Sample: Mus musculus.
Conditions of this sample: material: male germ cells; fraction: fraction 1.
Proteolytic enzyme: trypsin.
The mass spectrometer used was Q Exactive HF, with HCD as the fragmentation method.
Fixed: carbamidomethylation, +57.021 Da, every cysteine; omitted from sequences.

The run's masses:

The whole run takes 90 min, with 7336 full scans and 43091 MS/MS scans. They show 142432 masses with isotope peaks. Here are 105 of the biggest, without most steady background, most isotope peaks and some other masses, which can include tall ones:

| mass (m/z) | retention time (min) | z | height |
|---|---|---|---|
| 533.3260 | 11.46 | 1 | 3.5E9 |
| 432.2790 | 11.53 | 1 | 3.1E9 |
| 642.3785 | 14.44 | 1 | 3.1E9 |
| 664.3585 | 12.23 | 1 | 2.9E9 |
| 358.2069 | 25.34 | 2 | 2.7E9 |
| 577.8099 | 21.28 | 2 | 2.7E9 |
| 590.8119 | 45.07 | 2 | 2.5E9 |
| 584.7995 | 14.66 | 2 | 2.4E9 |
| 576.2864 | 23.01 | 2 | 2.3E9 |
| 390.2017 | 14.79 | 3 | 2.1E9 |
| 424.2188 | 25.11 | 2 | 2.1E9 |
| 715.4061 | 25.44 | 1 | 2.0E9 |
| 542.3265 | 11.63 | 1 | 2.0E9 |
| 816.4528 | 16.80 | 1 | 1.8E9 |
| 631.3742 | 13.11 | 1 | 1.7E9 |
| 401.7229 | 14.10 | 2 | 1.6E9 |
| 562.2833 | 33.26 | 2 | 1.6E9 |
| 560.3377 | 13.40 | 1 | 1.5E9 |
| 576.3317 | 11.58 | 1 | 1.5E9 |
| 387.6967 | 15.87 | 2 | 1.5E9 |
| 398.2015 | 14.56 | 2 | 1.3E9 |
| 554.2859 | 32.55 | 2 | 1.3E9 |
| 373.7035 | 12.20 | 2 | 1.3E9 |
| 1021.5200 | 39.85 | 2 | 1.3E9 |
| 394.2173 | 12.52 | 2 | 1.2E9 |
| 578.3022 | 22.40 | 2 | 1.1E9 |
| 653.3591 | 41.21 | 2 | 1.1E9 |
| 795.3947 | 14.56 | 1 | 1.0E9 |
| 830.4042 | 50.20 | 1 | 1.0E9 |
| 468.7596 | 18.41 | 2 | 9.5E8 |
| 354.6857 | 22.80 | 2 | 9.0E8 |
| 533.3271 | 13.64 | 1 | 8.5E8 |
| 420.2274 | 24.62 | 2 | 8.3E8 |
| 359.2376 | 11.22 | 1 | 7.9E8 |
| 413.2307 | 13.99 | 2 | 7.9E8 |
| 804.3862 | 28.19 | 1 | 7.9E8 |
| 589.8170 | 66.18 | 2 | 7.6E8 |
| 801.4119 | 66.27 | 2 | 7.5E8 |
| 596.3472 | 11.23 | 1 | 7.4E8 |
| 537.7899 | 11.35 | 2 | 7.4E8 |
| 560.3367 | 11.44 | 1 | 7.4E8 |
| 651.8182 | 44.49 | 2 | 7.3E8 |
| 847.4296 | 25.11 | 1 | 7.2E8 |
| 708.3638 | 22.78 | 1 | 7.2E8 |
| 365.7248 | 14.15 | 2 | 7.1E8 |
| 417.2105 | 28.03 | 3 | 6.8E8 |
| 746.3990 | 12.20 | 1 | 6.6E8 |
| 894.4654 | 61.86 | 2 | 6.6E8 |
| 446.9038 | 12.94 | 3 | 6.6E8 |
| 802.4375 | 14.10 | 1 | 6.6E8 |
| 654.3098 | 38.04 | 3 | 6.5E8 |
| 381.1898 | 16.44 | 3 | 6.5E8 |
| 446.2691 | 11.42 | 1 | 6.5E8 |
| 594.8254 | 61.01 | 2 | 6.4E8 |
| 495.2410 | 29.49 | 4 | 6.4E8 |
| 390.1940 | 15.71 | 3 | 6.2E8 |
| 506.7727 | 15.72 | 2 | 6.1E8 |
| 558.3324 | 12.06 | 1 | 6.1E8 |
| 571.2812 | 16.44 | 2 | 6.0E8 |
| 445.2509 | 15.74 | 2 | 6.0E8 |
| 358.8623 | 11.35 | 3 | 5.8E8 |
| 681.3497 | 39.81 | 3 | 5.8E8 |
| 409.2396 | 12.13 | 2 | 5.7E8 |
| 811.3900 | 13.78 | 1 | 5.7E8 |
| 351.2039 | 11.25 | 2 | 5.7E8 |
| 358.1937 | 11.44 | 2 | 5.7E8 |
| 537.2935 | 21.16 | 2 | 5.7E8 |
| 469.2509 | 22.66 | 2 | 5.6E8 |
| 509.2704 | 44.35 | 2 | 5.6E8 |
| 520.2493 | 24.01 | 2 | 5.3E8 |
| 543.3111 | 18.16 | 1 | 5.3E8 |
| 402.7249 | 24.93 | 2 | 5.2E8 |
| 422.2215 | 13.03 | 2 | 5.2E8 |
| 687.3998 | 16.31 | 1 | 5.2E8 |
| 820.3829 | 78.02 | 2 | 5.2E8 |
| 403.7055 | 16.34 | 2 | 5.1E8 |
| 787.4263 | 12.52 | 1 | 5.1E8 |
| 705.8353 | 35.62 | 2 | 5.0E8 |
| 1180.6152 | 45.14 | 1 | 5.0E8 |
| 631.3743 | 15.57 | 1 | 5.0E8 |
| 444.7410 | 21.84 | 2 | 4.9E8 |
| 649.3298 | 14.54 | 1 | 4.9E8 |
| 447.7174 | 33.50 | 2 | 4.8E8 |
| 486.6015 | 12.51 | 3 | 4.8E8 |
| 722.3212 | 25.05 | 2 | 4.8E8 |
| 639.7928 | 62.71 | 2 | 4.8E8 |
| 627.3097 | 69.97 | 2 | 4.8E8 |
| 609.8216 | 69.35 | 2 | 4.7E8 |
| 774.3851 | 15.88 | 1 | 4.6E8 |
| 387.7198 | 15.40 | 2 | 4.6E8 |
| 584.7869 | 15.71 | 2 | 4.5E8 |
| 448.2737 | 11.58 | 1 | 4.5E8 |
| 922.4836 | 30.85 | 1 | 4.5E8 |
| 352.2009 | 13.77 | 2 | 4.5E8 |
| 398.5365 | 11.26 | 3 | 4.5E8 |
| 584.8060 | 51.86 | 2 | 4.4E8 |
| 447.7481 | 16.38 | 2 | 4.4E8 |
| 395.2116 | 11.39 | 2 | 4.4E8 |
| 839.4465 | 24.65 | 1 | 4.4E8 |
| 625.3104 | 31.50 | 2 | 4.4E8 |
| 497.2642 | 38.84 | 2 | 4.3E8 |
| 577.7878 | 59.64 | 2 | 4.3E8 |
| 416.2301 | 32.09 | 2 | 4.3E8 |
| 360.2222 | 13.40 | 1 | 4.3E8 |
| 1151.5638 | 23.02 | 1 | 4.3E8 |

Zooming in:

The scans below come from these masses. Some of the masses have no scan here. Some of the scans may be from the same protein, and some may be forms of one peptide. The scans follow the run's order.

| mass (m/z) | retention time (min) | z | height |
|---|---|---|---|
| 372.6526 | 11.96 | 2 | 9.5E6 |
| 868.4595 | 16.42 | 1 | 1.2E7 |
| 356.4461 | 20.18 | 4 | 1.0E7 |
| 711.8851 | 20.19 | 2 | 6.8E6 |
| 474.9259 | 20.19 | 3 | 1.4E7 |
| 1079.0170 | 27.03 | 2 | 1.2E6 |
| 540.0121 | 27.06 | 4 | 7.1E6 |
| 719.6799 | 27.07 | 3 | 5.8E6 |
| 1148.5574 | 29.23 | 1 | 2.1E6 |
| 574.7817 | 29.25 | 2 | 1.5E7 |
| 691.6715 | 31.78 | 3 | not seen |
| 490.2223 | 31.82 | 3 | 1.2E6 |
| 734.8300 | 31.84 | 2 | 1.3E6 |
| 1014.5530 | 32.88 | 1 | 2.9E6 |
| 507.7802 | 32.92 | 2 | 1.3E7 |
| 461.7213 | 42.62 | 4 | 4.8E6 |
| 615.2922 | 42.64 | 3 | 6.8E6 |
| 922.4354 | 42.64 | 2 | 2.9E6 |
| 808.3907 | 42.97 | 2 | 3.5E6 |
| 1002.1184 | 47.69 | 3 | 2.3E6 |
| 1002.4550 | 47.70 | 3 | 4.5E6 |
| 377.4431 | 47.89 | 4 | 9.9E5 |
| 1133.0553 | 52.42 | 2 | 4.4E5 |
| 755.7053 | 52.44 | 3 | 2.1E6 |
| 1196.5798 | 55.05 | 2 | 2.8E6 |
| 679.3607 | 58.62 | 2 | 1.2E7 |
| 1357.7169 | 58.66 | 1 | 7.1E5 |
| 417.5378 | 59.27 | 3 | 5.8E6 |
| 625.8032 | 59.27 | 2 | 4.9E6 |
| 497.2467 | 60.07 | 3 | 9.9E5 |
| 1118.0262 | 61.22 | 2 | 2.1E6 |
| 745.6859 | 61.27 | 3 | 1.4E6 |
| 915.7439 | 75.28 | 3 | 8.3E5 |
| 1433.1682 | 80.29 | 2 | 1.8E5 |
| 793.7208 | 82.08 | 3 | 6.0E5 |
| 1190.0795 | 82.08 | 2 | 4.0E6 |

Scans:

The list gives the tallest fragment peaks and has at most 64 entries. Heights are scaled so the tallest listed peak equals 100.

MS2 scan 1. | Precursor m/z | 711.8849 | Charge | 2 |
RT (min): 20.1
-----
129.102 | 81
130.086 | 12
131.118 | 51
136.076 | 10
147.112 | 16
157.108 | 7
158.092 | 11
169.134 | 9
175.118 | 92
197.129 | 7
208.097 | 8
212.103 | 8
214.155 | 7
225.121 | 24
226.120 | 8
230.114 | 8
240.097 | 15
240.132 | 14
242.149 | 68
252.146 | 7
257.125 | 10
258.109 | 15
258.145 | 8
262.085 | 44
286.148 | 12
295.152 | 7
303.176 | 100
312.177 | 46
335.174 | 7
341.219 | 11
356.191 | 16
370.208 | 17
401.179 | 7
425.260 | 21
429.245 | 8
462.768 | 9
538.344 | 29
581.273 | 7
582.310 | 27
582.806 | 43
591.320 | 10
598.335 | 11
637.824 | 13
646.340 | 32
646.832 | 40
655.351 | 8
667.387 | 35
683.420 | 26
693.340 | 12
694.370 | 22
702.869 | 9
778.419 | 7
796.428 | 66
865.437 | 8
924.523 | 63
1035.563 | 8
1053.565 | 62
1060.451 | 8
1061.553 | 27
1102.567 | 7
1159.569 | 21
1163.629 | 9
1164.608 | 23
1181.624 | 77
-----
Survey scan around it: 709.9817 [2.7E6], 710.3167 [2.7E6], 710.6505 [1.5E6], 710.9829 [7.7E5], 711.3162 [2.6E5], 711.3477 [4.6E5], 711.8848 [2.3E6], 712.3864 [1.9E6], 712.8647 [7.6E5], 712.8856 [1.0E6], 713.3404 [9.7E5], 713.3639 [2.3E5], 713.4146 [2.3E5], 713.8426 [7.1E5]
ID: LQQEKEELIHR, 99%
Protein: DNA repair protein RAD50 (Rad50, P70388)
Assignments: y1 (175.118); y2 (312.177); y3 (425.260); y4 (538.344); y5 (667.387); y6 (796.428); y7 (924.523); y7^2 (462.768); y8 (1053.565); y9 (1181.624); y9^2 (591.320); b2 (242.149); b3 (370.208); y1-18 (157.108); y1-17 (158.092); y2-17 (295.152); y6-18 (778.419); y8-18 (1035.563); y9-18^2 (582.310); y9-17^2 (582.806); y10-18^2 (646.340); y10-17^2 (646.832); b2-17 (225.121); a2 (214.155); int. QE-28 (230.114); int. QE-18 (240.097); int. EK-18 (240.132); int. QQ (257.125); int. QE (258.109); int. EK (258.145)

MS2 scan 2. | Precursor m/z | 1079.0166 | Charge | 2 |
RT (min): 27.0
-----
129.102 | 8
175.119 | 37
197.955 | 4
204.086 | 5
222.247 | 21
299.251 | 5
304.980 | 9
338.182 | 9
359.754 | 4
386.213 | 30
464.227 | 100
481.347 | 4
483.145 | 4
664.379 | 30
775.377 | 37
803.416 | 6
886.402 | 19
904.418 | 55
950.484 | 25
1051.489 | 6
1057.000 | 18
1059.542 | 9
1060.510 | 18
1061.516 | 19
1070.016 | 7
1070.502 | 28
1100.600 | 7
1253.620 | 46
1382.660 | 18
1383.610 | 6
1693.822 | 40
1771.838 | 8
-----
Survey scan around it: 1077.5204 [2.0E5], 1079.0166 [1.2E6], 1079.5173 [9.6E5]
ID: TAGRPGKENINDEPVDMSAR, 90%
Protein: Transcriptional repressor p66-beta (Gatad2b, Q8VHR5)
Assignments: y1 (175.119); y4 (464.227); y7 (775.377); y8 (904.418); y16 (1771.838); b4 (386.213); b12 (1253.620); b13 (1382.660); b16 (1693.822); parent-18^2 (1070.016); parent-17^2 (1070.502)

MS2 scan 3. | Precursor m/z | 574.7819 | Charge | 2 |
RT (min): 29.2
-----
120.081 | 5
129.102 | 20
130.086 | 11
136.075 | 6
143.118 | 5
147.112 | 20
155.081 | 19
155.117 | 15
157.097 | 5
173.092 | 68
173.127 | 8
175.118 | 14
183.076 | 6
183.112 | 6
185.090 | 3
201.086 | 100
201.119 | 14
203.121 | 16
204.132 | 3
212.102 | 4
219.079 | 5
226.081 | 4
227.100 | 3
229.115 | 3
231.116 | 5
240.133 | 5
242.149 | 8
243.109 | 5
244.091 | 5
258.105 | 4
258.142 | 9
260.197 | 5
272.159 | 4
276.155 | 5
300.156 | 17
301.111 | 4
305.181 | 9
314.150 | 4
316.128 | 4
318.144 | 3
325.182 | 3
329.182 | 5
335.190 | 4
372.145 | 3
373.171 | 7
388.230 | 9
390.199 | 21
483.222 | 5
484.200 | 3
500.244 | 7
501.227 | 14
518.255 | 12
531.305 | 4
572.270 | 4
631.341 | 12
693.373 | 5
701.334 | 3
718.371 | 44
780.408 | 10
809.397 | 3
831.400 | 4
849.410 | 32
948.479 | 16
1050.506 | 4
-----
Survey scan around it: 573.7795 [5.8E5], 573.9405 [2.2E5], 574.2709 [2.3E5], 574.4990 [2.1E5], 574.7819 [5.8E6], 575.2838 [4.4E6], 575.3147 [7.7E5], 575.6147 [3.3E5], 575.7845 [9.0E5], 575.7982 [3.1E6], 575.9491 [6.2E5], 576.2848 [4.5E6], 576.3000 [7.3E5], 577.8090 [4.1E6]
ID: AEVMSLQNEK, 99%
Protein: DNA repair protein RAD50 (Rad50, P70388)
Assignments: y1 (147.112); y2 (276.155); y3 (390.199); y4 (518.255); y5 (631.341); y6 (718.371); y7 (849.410); y8 (948.479); b2 (201.086); b3 (300.156); y1-18 (129.102); y1-17 (130.086); y2-18 (258.142); y3-17 (373.171); y4-18 (500.244); y4-17 (501.227); y7-18 (831.400); b2-18 (183.076); a2 (173.092); a3 (272.159); int. VM-28 (203.121); int. MS (219.079); int. NE-18 (226.081); int. VM (231.116); int. LQ (242.149); int. QN (243.109); int. NE (244.091); int. SLQ (329.182)

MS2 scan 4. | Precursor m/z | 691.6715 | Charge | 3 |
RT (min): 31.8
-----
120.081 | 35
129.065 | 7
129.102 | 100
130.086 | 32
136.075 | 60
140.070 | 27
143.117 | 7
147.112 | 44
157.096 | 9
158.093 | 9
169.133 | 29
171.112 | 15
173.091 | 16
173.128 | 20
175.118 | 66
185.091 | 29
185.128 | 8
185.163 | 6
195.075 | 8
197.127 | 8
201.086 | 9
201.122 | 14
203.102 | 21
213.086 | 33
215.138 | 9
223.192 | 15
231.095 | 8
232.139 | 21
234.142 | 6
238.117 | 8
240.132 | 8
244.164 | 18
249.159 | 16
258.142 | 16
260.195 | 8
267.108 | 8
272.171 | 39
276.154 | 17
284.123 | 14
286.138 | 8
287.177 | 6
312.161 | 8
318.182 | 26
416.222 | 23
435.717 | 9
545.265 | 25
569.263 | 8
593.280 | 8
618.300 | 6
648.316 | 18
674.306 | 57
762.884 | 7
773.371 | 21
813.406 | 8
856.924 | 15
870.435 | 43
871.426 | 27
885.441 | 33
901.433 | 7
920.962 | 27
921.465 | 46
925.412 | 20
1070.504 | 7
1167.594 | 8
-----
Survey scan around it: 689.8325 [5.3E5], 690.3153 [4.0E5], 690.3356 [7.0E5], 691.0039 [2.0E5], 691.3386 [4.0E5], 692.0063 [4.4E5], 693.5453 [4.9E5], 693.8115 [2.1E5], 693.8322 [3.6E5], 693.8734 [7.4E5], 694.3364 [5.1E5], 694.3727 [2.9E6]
ID: ETAGSTNSRPSIPVEESPGR at M+2, 99%
Protein: Metal transporter CNNM3 (Cnnm3, Q32NY4)
Assignments: y1 (175.118); y2 (232.139); y4 (416.222); y5 (545.265); y6 (674.306); y7 (773.371); y8 (870.435); y8^2 (435.717); y11 (1167.594); y14^2 (762.884); y15^2 (813.406); y16^2 (856.924); y17^2 (885.441); y18^2 (920.962); b2 (231.095); y1-17 (158.093); y3-17 (312.161); b2-18 (213.086); b3-18 (284.123); a2 (203.102); y18^2+i (921.465)

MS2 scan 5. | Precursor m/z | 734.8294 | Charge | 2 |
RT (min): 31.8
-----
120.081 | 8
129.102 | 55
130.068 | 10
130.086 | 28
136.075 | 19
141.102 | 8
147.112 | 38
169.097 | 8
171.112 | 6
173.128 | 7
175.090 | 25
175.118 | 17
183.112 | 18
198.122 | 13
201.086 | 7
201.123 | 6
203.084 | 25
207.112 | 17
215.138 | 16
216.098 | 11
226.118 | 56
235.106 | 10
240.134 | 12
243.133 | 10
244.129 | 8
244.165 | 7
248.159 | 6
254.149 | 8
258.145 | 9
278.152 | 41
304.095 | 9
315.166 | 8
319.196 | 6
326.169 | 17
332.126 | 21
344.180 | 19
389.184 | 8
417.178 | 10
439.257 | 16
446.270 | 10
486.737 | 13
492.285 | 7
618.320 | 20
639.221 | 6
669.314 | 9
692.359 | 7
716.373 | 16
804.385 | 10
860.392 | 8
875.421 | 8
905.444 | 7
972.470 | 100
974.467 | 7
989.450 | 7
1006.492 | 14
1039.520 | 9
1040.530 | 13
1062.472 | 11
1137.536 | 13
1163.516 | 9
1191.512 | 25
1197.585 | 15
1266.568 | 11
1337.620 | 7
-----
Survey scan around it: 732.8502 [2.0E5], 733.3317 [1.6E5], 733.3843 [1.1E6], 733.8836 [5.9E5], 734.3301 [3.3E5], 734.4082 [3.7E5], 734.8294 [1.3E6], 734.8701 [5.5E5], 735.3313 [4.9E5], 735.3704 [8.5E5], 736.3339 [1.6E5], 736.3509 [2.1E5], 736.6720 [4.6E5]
ID: MAEMTNRVEEMK, 99%
Protein: GA-binding protein subunit beta-2 (Gabpb2, P81069)
Assignments: y1 (147.112); y2 (278.152); y7 (905.444); y8 (1006.492); y9 (1137.536); y10 (1266.568); y11 (1337.620); y11^2 (669.314); b2 (203.084); b3 (332.126); b9 (1062.472); b10 (1191.512); y1-18 (129.102); y1-17 (130.086); y3-18 (389.184); a2 (175.090); a10 (1163.516)

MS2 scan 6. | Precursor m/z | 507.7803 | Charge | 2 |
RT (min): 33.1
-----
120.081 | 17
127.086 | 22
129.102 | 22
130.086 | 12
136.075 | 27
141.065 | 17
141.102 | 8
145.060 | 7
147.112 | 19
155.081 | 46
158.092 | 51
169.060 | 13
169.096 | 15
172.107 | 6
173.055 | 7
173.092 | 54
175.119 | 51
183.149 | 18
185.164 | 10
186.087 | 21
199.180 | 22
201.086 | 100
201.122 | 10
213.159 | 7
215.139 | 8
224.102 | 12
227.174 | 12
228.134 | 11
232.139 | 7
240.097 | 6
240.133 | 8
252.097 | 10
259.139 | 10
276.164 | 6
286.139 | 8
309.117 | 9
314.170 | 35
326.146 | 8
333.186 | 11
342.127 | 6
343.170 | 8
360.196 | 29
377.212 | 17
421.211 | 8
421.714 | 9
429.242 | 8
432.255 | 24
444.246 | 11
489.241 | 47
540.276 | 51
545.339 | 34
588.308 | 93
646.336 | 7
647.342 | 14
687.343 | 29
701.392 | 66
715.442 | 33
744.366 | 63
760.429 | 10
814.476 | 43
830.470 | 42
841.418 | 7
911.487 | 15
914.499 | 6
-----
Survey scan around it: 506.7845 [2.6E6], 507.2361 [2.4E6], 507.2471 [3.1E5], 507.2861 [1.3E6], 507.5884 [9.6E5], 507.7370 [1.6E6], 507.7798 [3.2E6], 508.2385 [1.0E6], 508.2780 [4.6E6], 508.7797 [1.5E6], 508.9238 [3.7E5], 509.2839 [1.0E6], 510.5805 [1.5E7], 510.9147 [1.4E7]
ID: AELLVEQGR, 99%
Protein: DNA repair protein RAD50 (Rad50, P70388)
Assignments: y1 (175.119); y2 (232.139); y3 (360.196); y4 (489.241); y5 (588.308); y6 (701.392); y7 (814.476); b2 (201.086); b3 (314.170); y1-17 (158.092); y3-17 (343.170); a2 (173.092); int. LV-28 (185.164); int. QG (186.087); int. LL-28 (199.180); int. LV (213.159); int. LL (227.174)
Probably mixed in: DGPGFYTTR (2+), giving b2 (173.055); y2 (276.164); y3 (377.212); y4 (540.276); y5 (687.343); y6 (744.366); y7 (841.418)

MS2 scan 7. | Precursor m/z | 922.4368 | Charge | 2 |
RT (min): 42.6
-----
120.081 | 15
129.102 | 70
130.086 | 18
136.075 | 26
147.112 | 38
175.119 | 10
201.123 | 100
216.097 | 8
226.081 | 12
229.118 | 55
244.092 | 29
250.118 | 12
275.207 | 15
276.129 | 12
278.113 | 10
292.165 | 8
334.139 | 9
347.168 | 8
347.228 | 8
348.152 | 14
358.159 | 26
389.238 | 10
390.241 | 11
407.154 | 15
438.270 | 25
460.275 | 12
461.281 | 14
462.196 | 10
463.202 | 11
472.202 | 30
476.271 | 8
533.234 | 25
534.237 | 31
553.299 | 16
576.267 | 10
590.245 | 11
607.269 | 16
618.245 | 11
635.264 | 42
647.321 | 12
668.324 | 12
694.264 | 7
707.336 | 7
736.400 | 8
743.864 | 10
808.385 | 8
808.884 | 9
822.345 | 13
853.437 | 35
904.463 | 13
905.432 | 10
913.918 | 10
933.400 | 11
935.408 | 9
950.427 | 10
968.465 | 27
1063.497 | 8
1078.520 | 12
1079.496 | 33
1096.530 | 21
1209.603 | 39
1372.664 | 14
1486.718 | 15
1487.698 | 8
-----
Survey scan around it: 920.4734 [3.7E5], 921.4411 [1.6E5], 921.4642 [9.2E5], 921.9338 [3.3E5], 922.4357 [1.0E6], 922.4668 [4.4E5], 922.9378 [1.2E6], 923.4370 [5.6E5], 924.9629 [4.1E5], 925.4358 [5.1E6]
ID: DIENYIQDGKDDYKK, 99%
Protein: DNA repair protein RAD50 (Rad50, P70388)
Assignments: y1 (147.112); y2 (275.207); y3 (438.270); y4 (553.299); y5 (668.324); y7 (853.437); y8 (968.465); y9 (1096.530); y10 (1209.603); y11 (1372.664); y12 (1486.718); y12^2 (743.864); y13^2 (808.385); b2 (229.118); b3 (358.159); b4 (472.202); b5 (635.264); y1-18 (129.102); y1-17 (130.086); y9-18 (1078.520); y9-17 (1079.496); b5-17 (618.245); a2 (201.123); a5 (607.269); parent-17^2 (913.918); int. EN-28 (216.097); int. EN-18 (226.081); int. EN (244.092); int. NY-28 (250.118); int. NY (278.113); int. YK (292.165); int. ENY (407.154); imm Y (136.075); y13^2+i (808.884)

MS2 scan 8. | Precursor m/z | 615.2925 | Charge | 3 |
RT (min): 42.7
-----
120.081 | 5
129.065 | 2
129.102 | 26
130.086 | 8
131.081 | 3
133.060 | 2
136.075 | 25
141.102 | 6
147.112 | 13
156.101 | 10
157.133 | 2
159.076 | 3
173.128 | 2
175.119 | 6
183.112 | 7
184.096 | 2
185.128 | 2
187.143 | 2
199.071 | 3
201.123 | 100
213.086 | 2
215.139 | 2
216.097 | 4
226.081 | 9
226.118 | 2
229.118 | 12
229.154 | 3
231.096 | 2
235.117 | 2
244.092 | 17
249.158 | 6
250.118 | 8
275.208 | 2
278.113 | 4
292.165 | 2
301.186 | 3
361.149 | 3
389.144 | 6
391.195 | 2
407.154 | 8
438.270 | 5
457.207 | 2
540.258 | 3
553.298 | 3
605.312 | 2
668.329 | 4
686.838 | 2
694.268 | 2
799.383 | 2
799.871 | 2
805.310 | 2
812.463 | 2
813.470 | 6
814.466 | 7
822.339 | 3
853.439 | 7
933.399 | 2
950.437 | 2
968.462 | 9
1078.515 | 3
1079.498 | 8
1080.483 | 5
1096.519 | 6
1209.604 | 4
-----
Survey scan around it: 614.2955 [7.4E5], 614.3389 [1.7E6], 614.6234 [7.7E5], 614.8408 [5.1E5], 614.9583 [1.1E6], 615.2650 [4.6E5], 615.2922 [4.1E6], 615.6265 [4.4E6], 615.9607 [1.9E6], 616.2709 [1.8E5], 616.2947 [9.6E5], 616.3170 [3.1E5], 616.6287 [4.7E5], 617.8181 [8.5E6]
The same neutral mass as scan 7, in a different charge state and at about the same time. Recurring here: scan 7's y2, y3, y4, y5, y7, y8, y9 and y10.
ID: DIENYIQDGKDDYKK, 99%
Protein: DNA repair protein RAD50 (Rad50, P70388)
Assignments: y1 (147.112); y2 (275.208); y3 (438.270); y4 (553.298); y5 (668.329); y7 (853.439); y8 (968.462); y9 (1096.519); y10 (1209.604); y10^2 (605.312); y11^2 (686.838); b2 (229.118); y1-18 (129.102); y1-17 (130.086); y9-18 (1078.515); y9-17 (1079.498); y9-17^2 (540.258); y13-18^2 (799.383); y13-17^2 (799.871); a2 (201.123); int. EN-28 (216.097); int. EN-18 (226.081); int. EN (244.092); int. NY-28 (250.118); int. NY (278.113); int. YK (292.165); int. ENY-18 (389.144); int. NYI (391.195); int. ENY (407.154); imm Y (136.075)

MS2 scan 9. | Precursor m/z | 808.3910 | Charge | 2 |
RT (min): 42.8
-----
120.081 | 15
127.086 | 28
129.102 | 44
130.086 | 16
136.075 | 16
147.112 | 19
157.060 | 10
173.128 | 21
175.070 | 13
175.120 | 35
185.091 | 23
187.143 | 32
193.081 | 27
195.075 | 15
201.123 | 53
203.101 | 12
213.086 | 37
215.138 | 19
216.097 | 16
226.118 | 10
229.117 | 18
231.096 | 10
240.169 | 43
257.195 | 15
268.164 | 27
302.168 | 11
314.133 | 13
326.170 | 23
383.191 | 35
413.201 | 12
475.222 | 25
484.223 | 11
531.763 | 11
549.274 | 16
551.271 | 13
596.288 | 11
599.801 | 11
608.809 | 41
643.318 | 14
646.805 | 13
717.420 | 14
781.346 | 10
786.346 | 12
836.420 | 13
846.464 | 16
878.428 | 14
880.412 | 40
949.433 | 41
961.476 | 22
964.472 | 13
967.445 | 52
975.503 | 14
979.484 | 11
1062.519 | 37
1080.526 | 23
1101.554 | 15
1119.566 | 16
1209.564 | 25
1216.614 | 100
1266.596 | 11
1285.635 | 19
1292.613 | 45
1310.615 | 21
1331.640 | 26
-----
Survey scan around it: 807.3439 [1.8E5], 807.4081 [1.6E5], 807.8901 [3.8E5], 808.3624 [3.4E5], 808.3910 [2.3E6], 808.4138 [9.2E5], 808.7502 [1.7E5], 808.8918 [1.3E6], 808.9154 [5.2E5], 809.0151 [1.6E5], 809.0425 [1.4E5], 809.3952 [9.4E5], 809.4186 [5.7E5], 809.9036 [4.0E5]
ID: TTEPHTNVSIETISS, 99%
Protein: GA-binding protein subunit beta-2 (Gabpb2, P81069)
Assignments: y2 (193.081); b2 (203.101); b7 (781.346); b8 (880.412); b9 (967.445); b9^2 (484.223); b10 (1080.526); b11 (1209.564); b12 (1310.615); y2-18 (175.070); b2-18 (185.091); b3-18 (314.133); b9-18 (949.433); b9-18^2 (475.222); b10-18 (1062.519); b10-18^2 (531.763); b11-18^2 (596.288); b12-18 (1292.613); b12-18^2 (646.805); int. TIS (302.168); int. PHTNV (549.274)

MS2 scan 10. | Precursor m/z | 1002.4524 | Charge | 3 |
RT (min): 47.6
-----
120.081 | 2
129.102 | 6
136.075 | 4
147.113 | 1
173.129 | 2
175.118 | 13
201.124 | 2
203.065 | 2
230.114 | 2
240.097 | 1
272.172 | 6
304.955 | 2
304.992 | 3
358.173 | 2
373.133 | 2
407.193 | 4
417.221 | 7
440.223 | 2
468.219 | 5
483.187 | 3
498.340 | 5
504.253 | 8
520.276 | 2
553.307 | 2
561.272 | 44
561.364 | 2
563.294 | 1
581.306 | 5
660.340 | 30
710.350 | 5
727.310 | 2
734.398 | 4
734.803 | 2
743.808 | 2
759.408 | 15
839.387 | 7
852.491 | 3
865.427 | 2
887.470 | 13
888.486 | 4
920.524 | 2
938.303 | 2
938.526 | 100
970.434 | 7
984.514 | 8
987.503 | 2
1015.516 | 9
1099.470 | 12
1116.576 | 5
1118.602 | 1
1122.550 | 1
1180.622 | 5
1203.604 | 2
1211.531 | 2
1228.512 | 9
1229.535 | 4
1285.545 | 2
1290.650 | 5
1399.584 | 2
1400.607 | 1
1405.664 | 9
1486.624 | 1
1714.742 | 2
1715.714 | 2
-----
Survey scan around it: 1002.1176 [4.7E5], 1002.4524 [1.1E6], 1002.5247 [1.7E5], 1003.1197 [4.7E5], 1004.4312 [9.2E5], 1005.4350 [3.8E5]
ID: ATSAHLEEMEEGNSLDSSTQQVVGSGGQR at M+1, 99%
Protein: GA-binding protein subunit beta-2 (Gabpb2, P81069)
Assignments: y1 (175.118); y4 (417.221); y5 (504.253); y6 (561.272); y7 (660.340); y8 (759.408); y9 (887.470); y10 (1015.516); y11 (1116.576); y12 (1203.604); y13 (1290.650); y14 (1405.664); b5 (468.219); b6 (581.306); b7 (710.350); b8 (839.387); b9 (970.434); b10 (1099.470); b11 (1228.512); b12 (1285.545); b13 (1399.584); b14 (1486.624); b14^2 (743.808); b16 (1714.742); b6-18 (563.294); b14-18^2 (734.803); a5 (440.223); a6 (553.307); int. SL-28 (173.129); int. SL (201.124); int. DS (203.065); int. TQ (230.114); int. TQQ (358.173)

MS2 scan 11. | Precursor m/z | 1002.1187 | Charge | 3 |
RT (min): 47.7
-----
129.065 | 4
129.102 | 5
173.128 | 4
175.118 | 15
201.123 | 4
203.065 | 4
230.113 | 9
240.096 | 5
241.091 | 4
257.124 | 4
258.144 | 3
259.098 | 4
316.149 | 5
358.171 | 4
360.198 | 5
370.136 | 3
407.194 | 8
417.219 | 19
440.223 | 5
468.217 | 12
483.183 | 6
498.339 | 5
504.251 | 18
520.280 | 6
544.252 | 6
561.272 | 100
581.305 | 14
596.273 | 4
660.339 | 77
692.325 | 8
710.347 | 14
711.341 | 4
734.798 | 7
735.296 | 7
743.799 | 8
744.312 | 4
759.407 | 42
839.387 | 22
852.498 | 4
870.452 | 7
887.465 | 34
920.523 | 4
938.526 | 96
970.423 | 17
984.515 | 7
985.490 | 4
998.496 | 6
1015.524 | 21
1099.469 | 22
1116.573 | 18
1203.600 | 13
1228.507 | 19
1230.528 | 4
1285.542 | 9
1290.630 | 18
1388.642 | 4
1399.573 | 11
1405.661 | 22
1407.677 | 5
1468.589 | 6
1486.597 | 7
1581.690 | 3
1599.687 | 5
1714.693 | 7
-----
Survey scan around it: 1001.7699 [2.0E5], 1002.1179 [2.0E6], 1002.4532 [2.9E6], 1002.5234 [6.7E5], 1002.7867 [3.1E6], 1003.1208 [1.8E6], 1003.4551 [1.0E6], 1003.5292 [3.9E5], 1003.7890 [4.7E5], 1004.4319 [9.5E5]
ID: ATSAHLEEMEEGNSLDSSTQQVVGSGGQR, 99%
Protein: GA-binding protein subunit beta-2 (Gabpb2, P81069)
Assignments: y1 (175.118); y3 (360.198); y4 (417.219); y5 (504.251); y6 (561.272); y7 (660.339); y8 (759.407); y9 (887.465); y10 (1015.524); y11 (1116.573); y12 (1203.600); y13 (1290.630); y14 (1405.661); b5 (468.217); b6 (581.305); b7 (710.347); b8 (839.387); b9 (970.423); b10 (1099.469); b11 (1228.507); b12 (1285.542); b13 (1399.573); b14 (1486.597); b14^2 (743.799); b15 (1599.687); y10-17 (998.496); y14-17 (1388.642); b14-18 (1468.589); b14-18^2 (734.798); b14-17^2 (735.296); b15-18 (1581.690); a5 (440.223); int. SL-28 (173.128); int. SL (201.123); int. DS (203.065); int. TQ (230.113); int. QQ (257.124); int. SLD (316.149); int. TQQ (358.171)

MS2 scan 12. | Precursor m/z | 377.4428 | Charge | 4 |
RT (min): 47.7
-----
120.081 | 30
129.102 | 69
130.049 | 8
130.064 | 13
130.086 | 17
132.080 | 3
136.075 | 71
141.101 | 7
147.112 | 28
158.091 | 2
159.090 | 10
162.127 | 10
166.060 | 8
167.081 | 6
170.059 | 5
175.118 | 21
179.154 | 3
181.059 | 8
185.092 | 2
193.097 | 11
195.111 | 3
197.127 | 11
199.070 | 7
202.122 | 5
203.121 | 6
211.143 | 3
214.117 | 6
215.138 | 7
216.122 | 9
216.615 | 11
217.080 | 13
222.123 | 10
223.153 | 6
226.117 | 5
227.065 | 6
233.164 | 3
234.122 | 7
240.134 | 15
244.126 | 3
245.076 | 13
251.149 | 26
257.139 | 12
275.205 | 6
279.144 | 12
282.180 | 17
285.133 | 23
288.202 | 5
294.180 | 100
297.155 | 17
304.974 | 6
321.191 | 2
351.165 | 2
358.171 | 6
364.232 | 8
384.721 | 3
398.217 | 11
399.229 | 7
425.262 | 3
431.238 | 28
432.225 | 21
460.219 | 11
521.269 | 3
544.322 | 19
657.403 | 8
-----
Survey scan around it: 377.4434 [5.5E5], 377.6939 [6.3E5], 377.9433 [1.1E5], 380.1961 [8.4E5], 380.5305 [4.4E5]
ID: QKGYEDEILHFK, 90%
Protein: DNA repair protein RAD50 (Rad50, P70388)
Assignments: y1 (147.112); y2 (294.180); y3 (431.238); y3^2 (216.122); y4 (544.322); y5 (657.403); y1-18 (129.102); y1-17 (130.086); y6-18^2 (384.721); b2-17 (240.134); b2-18^2 (120.081); b3-17 (297.155); b4-17 (460.219); int. ED-28 (217.080); int. LH-28 (223.153); int. ED-18 (227.065); int. ED (245.076); int. LH (251.149); int. HF-28 (257.139); int. HF (285.133); int. ILH (364.232); int. LHF (398.217); imm Y (136.075)

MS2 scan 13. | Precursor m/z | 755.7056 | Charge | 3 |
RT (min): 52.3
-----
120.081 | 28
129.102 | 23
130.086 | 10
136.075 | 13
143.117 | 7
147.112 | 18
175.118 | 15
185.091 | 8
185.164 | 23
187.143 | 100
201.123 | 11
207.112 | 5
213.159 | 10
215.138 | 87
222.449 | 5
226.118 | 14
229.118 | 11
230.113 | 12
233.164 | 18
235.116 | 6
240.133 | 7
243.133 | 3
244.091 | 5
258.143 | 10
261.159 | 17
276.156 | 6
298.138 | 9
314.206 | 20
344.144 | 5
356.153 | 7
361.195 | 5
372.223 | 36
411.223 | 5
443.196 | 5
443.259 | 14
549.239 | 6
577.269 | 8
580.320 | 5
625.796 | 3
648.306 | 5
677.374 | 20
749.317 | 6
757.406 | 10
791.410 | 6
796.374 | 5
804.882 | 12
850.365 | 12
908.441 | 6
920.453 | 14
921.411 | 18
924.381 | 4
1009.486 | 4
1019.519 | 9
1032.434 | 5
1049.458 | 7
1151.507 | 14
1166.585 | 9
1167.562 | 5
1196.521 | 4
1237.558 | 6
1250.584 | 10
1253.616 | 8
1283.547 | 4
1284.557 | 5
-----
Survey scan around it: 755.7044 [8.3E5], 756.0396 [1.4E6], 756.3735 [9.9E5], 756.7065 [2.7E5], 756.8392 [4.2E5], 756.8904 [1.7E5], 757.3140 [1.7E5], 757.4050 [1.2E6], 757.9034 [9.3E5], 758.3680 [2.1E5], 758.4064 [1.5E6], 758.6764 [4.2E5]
ID: TLVIDDPSGNSFVENPHAPQK, 99%
Protein: Zinc finger protein ZPR1 (Zpr1, Q62384)
Assignments: y1 (147.112); y3 (372.223); y4 (443.259); y5 (580.320); y6 (677.374); y7 (791.410); y8 (920.453); y9 (1019.519); y10 (1166.585); y11 (1253.616); y15^2 (804.882); b2 (215.138); b3 (314.206); y1-18 (129.102); y1-17 (130.086); y2-17 (258.143); y15-17^2 (796.374); a2 (187.143); int. PS (185.091); int. LV-28 (185.164); int. ID-28 (201.123); int. LV (213.159); int. PQ (226.118); int. ID (229.118); int. PH (235.116); int. EN (244.091); int. IDD (344.144); int. PSGN (356.153); imm F (120.081)

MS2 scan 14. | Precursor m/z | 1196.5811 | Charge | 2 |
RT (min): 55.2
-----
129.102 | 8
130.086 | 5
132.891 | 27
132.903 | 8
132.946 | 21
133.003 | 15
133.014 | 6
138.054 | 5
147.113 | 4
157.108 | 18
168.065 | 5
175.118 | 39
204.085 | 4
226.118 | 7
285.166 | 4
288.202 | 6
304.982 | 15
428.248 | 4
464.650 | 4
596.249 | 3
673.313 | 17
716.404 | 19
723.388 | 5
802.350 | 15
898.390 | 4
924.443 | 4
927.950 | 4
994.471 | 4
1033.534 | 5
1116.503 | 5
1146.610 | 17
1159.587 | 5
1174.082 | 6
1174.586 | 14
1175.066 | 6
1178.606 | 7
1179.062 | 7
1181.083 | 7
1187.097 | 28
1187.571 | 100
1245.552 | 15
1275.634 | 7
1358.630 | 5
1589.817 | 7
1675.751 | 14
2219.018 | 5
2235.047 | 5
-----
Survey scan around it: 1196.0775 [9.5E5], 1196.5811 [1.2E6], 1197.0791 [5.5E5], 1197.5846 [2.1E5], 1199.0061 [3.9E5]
ID: RQQMEEQSVELSTEVQSLNR at M+1, 98%
Protein: DNA repair protein RAD50 (Rad50, P70388)
Assignments: y1 (175.118); y6 (716.404); y9 (1033.534); y10 (1146.610); y11 (1275.634); y14 (1589.817); y16^2 (924.443); y19 (2235.047); b2 (285.166); b5 (673.313); b6 (802.350); b9 (1116.503); b10 (1245.552); b11 (1358.630); b14 (1675.751); y1-18 (157.108); parent-18^2 (1187.097); parent-17^2 (1187.571); int. VQSL (428.248)

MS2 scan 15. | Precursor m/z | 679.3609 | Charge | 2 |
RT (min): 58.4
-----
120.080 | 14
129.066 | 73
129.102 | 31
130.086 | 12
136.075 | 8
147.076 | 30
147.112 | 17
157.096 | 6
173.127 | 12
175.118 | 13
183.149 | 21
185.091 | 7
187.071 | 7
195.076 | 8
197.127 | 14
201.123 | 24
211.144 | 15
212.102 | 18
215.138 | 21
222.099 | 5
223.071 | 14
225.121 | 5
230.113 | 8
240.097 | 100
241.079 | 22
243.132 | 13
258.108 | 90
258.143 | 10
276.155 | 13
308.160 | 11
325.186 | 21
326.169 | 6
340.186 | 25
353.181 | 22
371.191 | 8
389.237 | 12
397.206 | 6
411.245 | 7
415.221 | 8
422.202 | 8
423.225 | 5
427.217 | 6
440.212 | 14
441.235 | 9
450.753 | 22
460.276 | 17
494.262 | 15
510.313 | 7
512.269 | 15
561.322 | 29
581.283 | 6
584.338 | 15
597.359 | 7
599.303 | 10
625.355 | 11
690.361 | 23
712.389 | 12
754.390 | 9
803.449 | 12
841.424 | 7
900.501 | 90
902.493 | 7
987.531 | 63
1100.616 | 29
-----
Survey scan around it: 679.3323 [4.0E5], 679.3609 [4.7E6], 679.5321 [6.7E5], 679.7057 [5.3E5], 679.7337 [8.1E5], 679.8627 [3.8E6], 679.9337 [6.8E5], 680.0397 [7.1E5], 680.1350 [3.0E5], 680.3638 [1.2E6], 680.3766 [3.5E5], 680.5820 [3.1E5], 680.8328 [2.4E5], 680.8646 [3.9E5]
ID: EQISPLETALEK, 99%
Protein: DNA repair protein RAD50 (Rad50, P70388)
Assignments: y1 (147.112); y2 (276.155); y3 (389.237); y4 (460.276); y5 (561.322); y6 (690.361); y7 (803.449); y8 (900.501); y8^2 (450.753); y9 (987.531); y10 (1100.616); b2 (258.108); b3 (371.191); y1-18 (129.102); y1-17 (130.086); y2-18 (258.143); b2-18 (240.097); b2-17 (241.079); b3-18 (353.181); b4-18 (440.212); a2 (230.113); int. SP-28 (157.096); int. IS-28 (173.127); int. PL-28 (183.149); int. SP (185.091); int. IS (201.123); int. PL (211.144); int. LE-28 (215.138); int. LE-18 (225.121); int. LE (243.132); int. PLE (340.186); int. SPLE (427.217); int. PLET (441.235); int. PLETA (512.269); int. PLETAL (625.355)

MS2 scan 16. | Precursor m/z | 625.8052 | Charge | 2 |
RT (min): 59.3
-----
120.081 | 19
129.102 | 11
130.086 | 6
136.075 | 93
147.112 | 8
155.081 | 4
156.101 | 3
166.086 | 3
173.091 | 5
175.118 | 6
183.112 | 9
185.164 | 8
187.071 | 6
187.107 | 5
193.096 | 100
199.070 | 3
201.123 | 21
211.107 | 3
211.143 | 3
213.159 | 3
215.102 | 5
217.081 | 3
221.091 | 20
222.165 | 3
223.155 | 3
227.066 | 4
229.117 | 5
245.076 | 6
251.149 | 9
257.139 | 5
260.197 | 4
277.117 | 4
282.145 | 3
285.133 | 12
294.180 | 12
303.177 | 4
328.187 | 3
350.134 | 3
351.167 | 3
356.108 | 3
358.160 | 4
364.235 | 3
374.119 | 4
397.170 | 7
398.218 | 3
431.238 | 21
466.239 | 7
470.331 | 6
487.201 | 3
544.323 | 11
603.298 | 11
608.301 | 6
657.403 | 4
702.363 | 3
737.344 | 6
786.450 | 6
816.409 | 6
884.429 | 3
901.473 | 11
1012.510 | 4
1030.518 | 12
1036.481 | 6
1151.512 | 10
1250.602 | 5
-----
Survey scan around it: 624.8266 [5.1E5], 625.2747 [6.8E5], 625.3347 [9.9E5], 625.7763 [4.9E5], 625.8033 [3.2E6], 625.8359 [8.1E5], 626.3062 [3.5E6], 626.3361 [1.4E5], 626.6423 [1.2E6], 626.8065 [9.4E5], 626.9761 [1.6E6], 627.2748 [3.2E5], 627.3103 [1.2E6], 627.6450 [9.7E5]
Against scan 12, the neutral mass is about 256.15 Da lighter. The peaks in common include scan 12's y1, y2, y3, y4 and y5.
ID: GYEDEILHFK, 99%
Protein: DNA repair protein RAD50 (Rad50, P70388)
Assignments: y1 (147.112); y2 (294.180); y3 (431.238); y4 (544.323); y5 (657.403); y6 (786.450); y7 (901.473); y8 (1030.518); b2 (221.091); b3 (350.134); y1-18 (129.102); y1-17 (130.086); y8-18 (1012.510); a2 (193.096); parent (1250.602); int. ED-28 (217.081); int. LH-28 (223.155); int. ED-18 (227.066); int. ED (245.076); int. LH (251.149); int. HF-28 (257.139); int. HF (285.133); int. EDE-18 (356.108); int. DEI (358.160); int. ILH (364.235); int. EDE (374.119); int. LHF (398.218); int. EDEI (487.201); imm F (120.081); imm Y (136.075)

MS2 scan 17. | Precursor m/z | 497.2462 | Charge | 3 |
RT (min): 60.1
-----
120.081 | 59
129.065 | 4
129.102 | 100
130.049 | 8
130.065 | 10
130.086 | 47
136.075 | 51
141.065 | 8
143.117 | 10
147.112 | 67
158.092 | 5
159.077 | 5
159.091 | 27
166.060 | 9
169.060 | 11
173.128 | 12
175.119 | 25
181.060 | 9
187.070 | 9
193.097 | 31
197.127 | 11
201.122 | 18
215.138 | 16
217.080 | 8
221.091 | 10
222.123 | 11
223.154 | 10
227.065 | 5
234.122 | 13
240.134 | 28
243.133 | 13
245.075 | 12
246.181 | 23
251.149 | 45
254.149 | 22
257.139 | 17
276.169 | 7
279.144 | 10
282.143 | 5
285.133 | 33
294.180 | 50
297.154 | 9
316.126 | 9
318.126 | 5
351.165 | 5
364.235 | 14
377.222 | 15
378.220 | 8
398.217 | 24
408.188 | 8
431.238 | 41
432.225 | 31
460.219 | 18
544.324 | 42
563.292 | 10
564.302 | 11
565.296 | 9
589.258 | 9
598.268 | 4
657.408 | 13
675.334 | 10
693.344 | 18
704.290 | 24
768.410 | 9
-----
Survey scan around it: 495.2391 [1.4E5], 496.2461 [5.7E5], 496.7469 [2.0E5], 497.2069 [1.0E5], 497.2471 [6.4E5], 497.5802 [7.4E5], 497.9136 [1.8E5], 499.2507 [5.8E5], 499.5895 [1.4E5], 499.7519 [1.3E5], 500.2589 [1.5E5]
Relative to scan 12, the neutral mass is about 17.03 Da lighter. Shared peaks include scan 12's y1, y2, y3, y4 and y5.
ID: [-17.0265]-QKGYEDEILHFK, 99%
Protein: DNA repair protein RAD50 (Rad50, P70388)
Assignments: y1 (147.112); y2 (294.180); y3 (431.238); y4 (544.324); y5 (657.408); b2 (240.134); b3 (297.154); b4 (460.219); b5 (589.258); b6 (704.290); y1-18 (129.102); y1-17 (130.086); y2-18 (276.169); b2-18 (222.123); b3-18 (279.144); a4 (432.225); int. ILH (364.235); int. LHF (398.217); imm F (120.081); imm Y (136.075)

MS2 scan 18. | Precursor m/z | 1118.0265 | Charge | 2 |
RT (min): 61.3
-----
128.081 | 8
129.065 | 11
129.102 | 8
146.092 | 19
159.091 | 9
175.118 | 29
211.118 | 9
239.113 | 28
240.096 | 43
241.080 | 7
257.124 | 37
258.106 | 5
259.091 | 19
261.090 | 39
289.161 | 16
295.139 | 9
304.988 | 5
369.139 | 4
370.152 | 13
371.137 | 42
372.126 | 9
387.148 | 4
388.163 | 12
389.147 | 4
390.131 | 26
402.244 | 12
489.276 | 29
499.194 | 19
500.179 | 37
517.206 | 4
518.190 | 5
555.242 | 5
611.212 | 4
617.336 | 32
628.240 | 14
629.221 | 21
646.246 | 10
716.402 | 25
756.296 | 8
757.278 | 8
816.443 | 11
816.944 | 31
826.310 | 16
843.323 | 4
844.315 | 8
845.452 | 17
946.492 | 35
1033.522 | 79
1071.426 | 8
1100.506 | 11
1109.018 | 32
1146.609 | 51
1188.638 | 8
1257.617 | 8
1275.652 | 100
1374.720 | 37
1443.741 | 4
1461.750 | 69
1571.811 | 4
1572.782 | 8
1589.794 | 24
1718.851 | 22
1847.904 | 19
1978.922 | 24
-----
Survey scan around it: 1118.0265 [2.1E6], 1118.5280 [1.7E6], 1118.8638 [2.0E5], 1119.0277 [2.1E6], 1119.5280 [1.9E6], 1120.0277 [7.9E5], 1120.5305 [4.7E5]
ID: QQMEEQSVELSTEVQSLNR, 99%
Protein: DNA repair protein RAD50 (Rad50, P70388)
Assignments: y1 (175.118); y2 (289.161); y3 (402.244); y4 (489.276); y5 (617.336); y6 (716.402); y7 (845.452); y8 (946.492); y9 (1033.522); y10 (1146.609); y11 (1275.652); y12 (1374.720); y13 (1461.750); y14 (1589.794); y15 (1718.851); y16 (1847.904); y17 (1978.922); b2 (257.124); b3 (388.163); b4 (517.206); b5 (646.246); y13-18 (1443.741); y14-18 (1571.811); y14-17 (1572.782); b2-18 (239.113); b2-17 (240.096); b3-18 (370.152); b3-17 (371.137); b4-18 (499.194); b4-17 (500.179); b5-18 (628.240); b5-17 (629.221); b6-18 (756.296); b6-17 (757.278); b7-18 (843.323); b7-17 (844.315); parent-18^2 (1109.018); int. EE-18 (241.080); int. EQ (258.106); int. EE (259.091); int. ME (261.090); int. EEQ-18 (369.139); int. EEQ (387.148); int. QME (389.147); int. MEE (390.131); int. QMEE (518.190)

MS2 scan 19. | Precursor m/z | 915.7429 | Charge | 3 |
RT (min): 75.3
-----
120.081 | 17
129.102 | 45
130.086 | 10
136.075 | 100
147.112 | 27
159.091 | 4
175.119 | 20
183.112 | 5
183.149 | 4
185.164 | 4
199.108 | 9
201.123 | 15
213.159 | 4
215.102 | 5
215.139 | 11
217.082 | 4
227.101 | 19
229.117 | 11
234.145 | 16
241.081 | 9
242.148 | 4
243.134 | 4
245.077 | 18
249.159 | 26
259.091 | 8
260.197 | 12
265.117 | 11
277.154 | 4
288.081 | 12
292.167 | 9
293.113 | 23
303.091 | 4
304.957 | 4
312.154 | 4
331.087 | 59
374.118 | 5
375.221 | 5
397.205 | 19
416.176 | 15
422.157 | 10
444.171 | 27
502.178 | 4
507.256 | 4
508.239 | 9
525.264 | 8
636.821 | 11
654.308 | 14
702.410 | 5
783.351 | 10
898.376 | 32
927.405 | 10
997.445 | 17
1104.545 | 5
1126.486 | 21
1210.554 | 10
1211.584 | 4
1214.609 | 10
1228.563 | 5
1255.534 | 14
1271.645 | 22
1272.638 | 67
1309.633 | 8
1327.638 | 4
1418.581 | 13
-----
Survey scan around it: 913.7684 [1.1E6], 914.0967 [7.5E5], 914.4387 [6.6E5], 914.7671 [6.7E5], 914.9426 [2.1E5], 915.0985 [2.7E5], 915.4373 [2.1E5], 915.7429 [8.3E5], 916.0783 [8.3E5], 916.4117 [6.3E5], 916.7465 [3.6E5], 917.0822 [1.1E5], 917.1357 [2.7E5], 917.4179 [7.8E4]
ID: YKYEVEDLTSVYEEVDEEQYSK, 99%
Protein: DNA polymerase alpha catalytic subunit (Pola1, P33609)
Assignments: y1 (147.112); y2 (234.145); y3 (397.205); y3^2 (199.108); y4 (525.264); y5 (654.308); y6 (783.351); y7 (898.376); y8 (997.445); y9 (1126.486); y10 (1255.534); y11 (1418.581); b2 (292.167); b7 (927.405); b10 (1228.563); b11 (1327.638); y1-18 (129.102); y1-17 (130.086); y4-18 (507.256); y4-17 (508.239); b10-18 (1210.554); b11-18 (1309.633); int. DEE (374.118); int. YEE (422.157); int. DEEQ (502.178); imm Y (136.075)

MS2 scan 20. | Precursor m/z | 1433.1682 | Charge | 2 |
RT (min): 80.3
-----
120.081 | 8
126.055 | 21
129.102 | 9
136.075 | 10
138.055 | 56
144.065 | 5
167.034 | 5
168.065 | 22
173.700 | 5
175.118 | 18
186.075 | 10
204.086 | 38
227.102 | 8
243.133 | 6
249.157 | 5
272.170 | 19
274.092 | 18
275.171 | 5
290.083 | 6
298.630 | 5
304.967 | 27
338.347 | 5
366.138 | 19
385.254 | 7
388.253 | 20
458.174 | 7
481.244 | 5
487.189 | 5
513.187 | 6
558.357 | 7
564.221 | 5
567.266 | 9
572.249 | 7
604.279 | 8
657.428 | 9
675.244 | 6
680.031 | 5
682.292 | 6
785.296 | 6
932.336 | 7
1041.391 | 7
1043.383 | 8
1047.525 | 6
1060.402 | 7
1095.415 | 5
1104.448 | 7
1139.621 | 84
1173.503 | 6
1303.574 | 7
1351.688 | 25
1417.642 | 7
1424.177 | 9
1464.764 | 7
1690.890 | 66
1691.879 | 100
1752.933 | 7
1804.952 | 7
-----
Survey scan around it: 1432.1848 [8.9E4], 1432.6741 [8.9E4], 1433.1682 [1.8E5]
ID: ATEDEEQEQIPELPDPNLEMGILPR at M+2, 85%
Protein: DNA polymerase alpha catalytic subunit (Pola1, P33609)
Assignments: y1 (175.118); y2 (272.170); y3 (385.254); y10 (1139.621); y12 (1351.688); y13 (1464.764); y15 (1690.890); b6 (675.244); b8 (932.336); b9 (1060.402); b10 (1173.503); b7-18 (785.296); b9-17 (1043.383)

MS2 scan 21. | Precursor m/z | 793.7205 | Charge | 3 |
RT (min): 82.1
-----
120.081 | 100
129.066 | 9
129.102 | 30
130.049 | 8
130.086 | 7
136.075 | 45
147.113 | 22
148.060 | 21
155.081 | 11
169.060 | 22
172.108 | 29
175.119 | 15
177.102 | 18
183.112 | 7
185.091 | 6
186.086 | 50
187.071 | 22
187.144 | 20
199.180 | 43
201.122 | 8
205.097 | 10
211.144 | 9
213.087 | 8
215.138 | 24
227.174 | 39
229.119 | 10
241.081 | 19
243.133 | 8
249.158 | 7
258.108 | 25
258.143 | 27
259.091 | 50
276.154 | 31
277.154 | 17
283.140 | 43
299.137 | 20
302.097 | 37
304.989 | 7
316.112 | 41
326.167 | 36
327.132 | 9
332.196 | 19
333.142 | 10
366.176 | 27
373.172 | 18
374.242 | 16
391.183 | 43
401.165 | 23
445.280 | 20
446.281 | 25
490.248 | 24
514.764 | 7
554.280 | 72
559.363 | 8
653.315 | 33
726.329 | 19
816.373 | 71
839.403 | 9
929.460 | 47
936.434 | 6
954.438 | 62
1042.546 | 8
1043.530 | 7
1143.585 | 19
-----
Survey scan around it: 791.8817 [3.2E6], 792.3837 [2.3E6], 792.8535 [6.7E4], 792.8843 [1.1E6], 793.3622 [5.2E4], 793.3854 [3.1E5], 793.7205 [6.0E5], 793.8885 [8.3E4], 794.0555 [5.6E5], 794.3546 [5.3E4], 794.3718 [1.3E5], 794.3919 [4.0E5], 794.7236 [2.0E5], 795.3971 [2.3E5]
ID: VN[+0.9840]GEPLDLDPGQTLIYYVDEK, 95%
Protein: Epithelial cell adhesion molecule (Epcam, Q99JW5)
Assignments: y1 (147.113); y2 (276.154); y3 (391.183); y4 (490.248); y5 (653.315); y6 (816.373); y7 (929.460); y8 (1042.546); y9 (1143.585); b4 (401.165); b7 (726.329); b8 (839.403); b9 (954.438); y1-18 (129.102); y1-17 (130.086); y2-18 (258.143); y3-18 (373.172); b9-18 (936.434); int. PGQ (283.140); int. N[+0.9840]GE (302.097); int. PLD (326.167); int. PLDLD (554.280); imm Y (136.075)

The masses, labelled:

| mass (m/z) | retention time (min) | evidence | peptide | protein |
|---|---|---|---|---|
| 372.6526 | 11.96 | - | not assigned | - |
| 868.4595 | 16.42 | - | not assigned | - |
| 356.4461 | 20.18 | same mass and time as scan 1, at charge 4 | LQQEKEELIHR | Rad50 |
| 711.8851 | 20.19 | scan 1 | LQQEKEELIHR | Rad50 |
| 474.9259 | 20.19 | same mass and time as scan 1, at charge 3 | LQQEKEELIHR | Rad50 |
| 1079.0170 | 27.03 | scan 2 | TAGRPGKENINDEPVDMSAR | Gatad2b |
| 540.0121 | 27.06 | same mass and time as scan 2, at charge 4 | TAGRPGKENINDEPVDMSAR | Gatad2b |
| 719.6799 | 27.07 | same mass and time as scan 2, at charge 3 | TAGRPGKENINDEPVDMSAR | Gatad2b |
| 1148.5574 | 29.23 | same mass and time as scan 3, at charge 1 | AEVMSLQNEK | Rad50 |
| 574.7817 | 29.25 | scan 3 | AEVMSLQNEK | Rad50 |
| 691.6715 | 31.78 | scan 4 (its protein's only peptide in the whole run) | ETAGSTNSRPSIPVEESPGR at M+2 | Cnnm3 (rests on one peptide) |
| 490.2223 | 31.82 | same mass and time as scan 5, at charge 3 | MAEMTNRVEEMK | Gabpb2 |
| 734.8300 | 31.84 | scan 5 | MAEMTNRVEEMK | Gabpb2 |
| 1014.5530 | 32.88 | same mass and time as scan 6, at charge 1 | AELLVEQGR | Rad50 |
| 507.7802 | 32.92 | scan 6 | AELLVEQGR | Rad50 |
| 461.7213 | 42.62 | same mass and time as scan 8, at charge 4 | DIENYIQDGKDDYKK | Rad50 |
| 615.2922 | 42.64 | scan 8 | DIENYIQDGKDDYKK | Rad50 |
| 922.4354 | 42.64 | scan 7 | DIENYIQDGKDDYKK | Rad50 |
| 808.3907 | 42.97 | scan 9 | TTEPHTNVSIETISS | Gabpb2 |
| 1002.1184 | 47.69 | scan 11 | ATSAHLEEMEEGNSLDSSTQQVVGSGGQR | Gabpb2 |
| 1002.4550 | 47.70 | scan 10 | ATSAHLEEMEEGNSLDSSTQQVVGSGGQR at M+1 | Gabpb2 |
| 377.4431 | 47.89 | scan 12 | QKGYEDEILHFK | Rad50 |
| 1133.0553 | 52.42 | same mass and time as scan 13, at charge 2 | TLVIDDPSGNSFVENPHAPQK | Zpr1 |
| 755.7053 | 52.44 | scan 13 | TLVIDDPSGNSFVENPHAPQK | Zpr1 |
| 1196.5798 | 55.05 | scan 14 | RQQMEEQSVELSTEVQSLNR at M+1 | Rad50 |
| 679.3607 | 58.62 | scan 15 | EQISPLETALEK | Rad50 |
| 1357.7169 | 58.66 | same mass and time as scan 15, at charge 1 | EQISPLETALEK | Rad50 |
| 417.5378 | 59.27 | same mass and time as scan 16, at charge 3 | GYEDEILHFK | Rad50 |
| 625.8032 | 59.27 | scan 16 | GYEDEILHFK | Rad50 |
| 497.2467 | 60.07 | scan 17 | [-17.0265]-QKGYEDEILHFK | Rad50 |
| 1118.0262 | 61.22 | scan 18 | QQMEEQSVELSTEVQSLNR | Rad50 |
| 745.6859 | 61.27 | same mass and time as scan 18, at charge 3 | QQMEEQSVELSTEVQSLNR | Rad50 |
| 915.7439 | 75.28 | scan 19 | YKYEVEDLTSVYEEVDEEQYSK | Pola1 |
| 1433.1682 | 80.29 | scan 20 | ATEDEEQEQIPELPDPNLEMGILPR at M+2 | Pola1 |
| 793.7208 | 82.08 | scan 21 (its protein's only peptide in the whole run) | VN[+0.9840]GEPLDLDPGQTLIYYVDEK | Epcam (rests on one peptide) |
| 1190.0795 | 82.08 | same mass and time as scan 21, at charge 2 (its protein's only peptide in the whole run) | VN[+0.9840]GEPLDLDPGQTLIYYVDEK | Epcam (rests on one peptide) |

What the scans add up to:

- Scans 1, 3, 6, 7, 8, 12, 14, 15, 16, 17 and 18: 9 peptides of DNA repair protein RAD50 (Rad50, P70388). These scans cover residues 344-352, 502-511, 884-903, 910-932, 960-974 and 1078-1089 of its 1312 residues.
- Scans 5, 9, 10 and 11: 3 peptides of GA-binding protein subunit beta-2 (Gabpb2, P81069). These scans cover residues 205-233, 302-313 and 400-414 of its 414 residues.
- Scans 19 and 20: 2 peptides of DNA polymerase alpha catalytic subunit (Pola1, P33609). These scans cover residues 53-74 and 893-917 of its 1465 residues.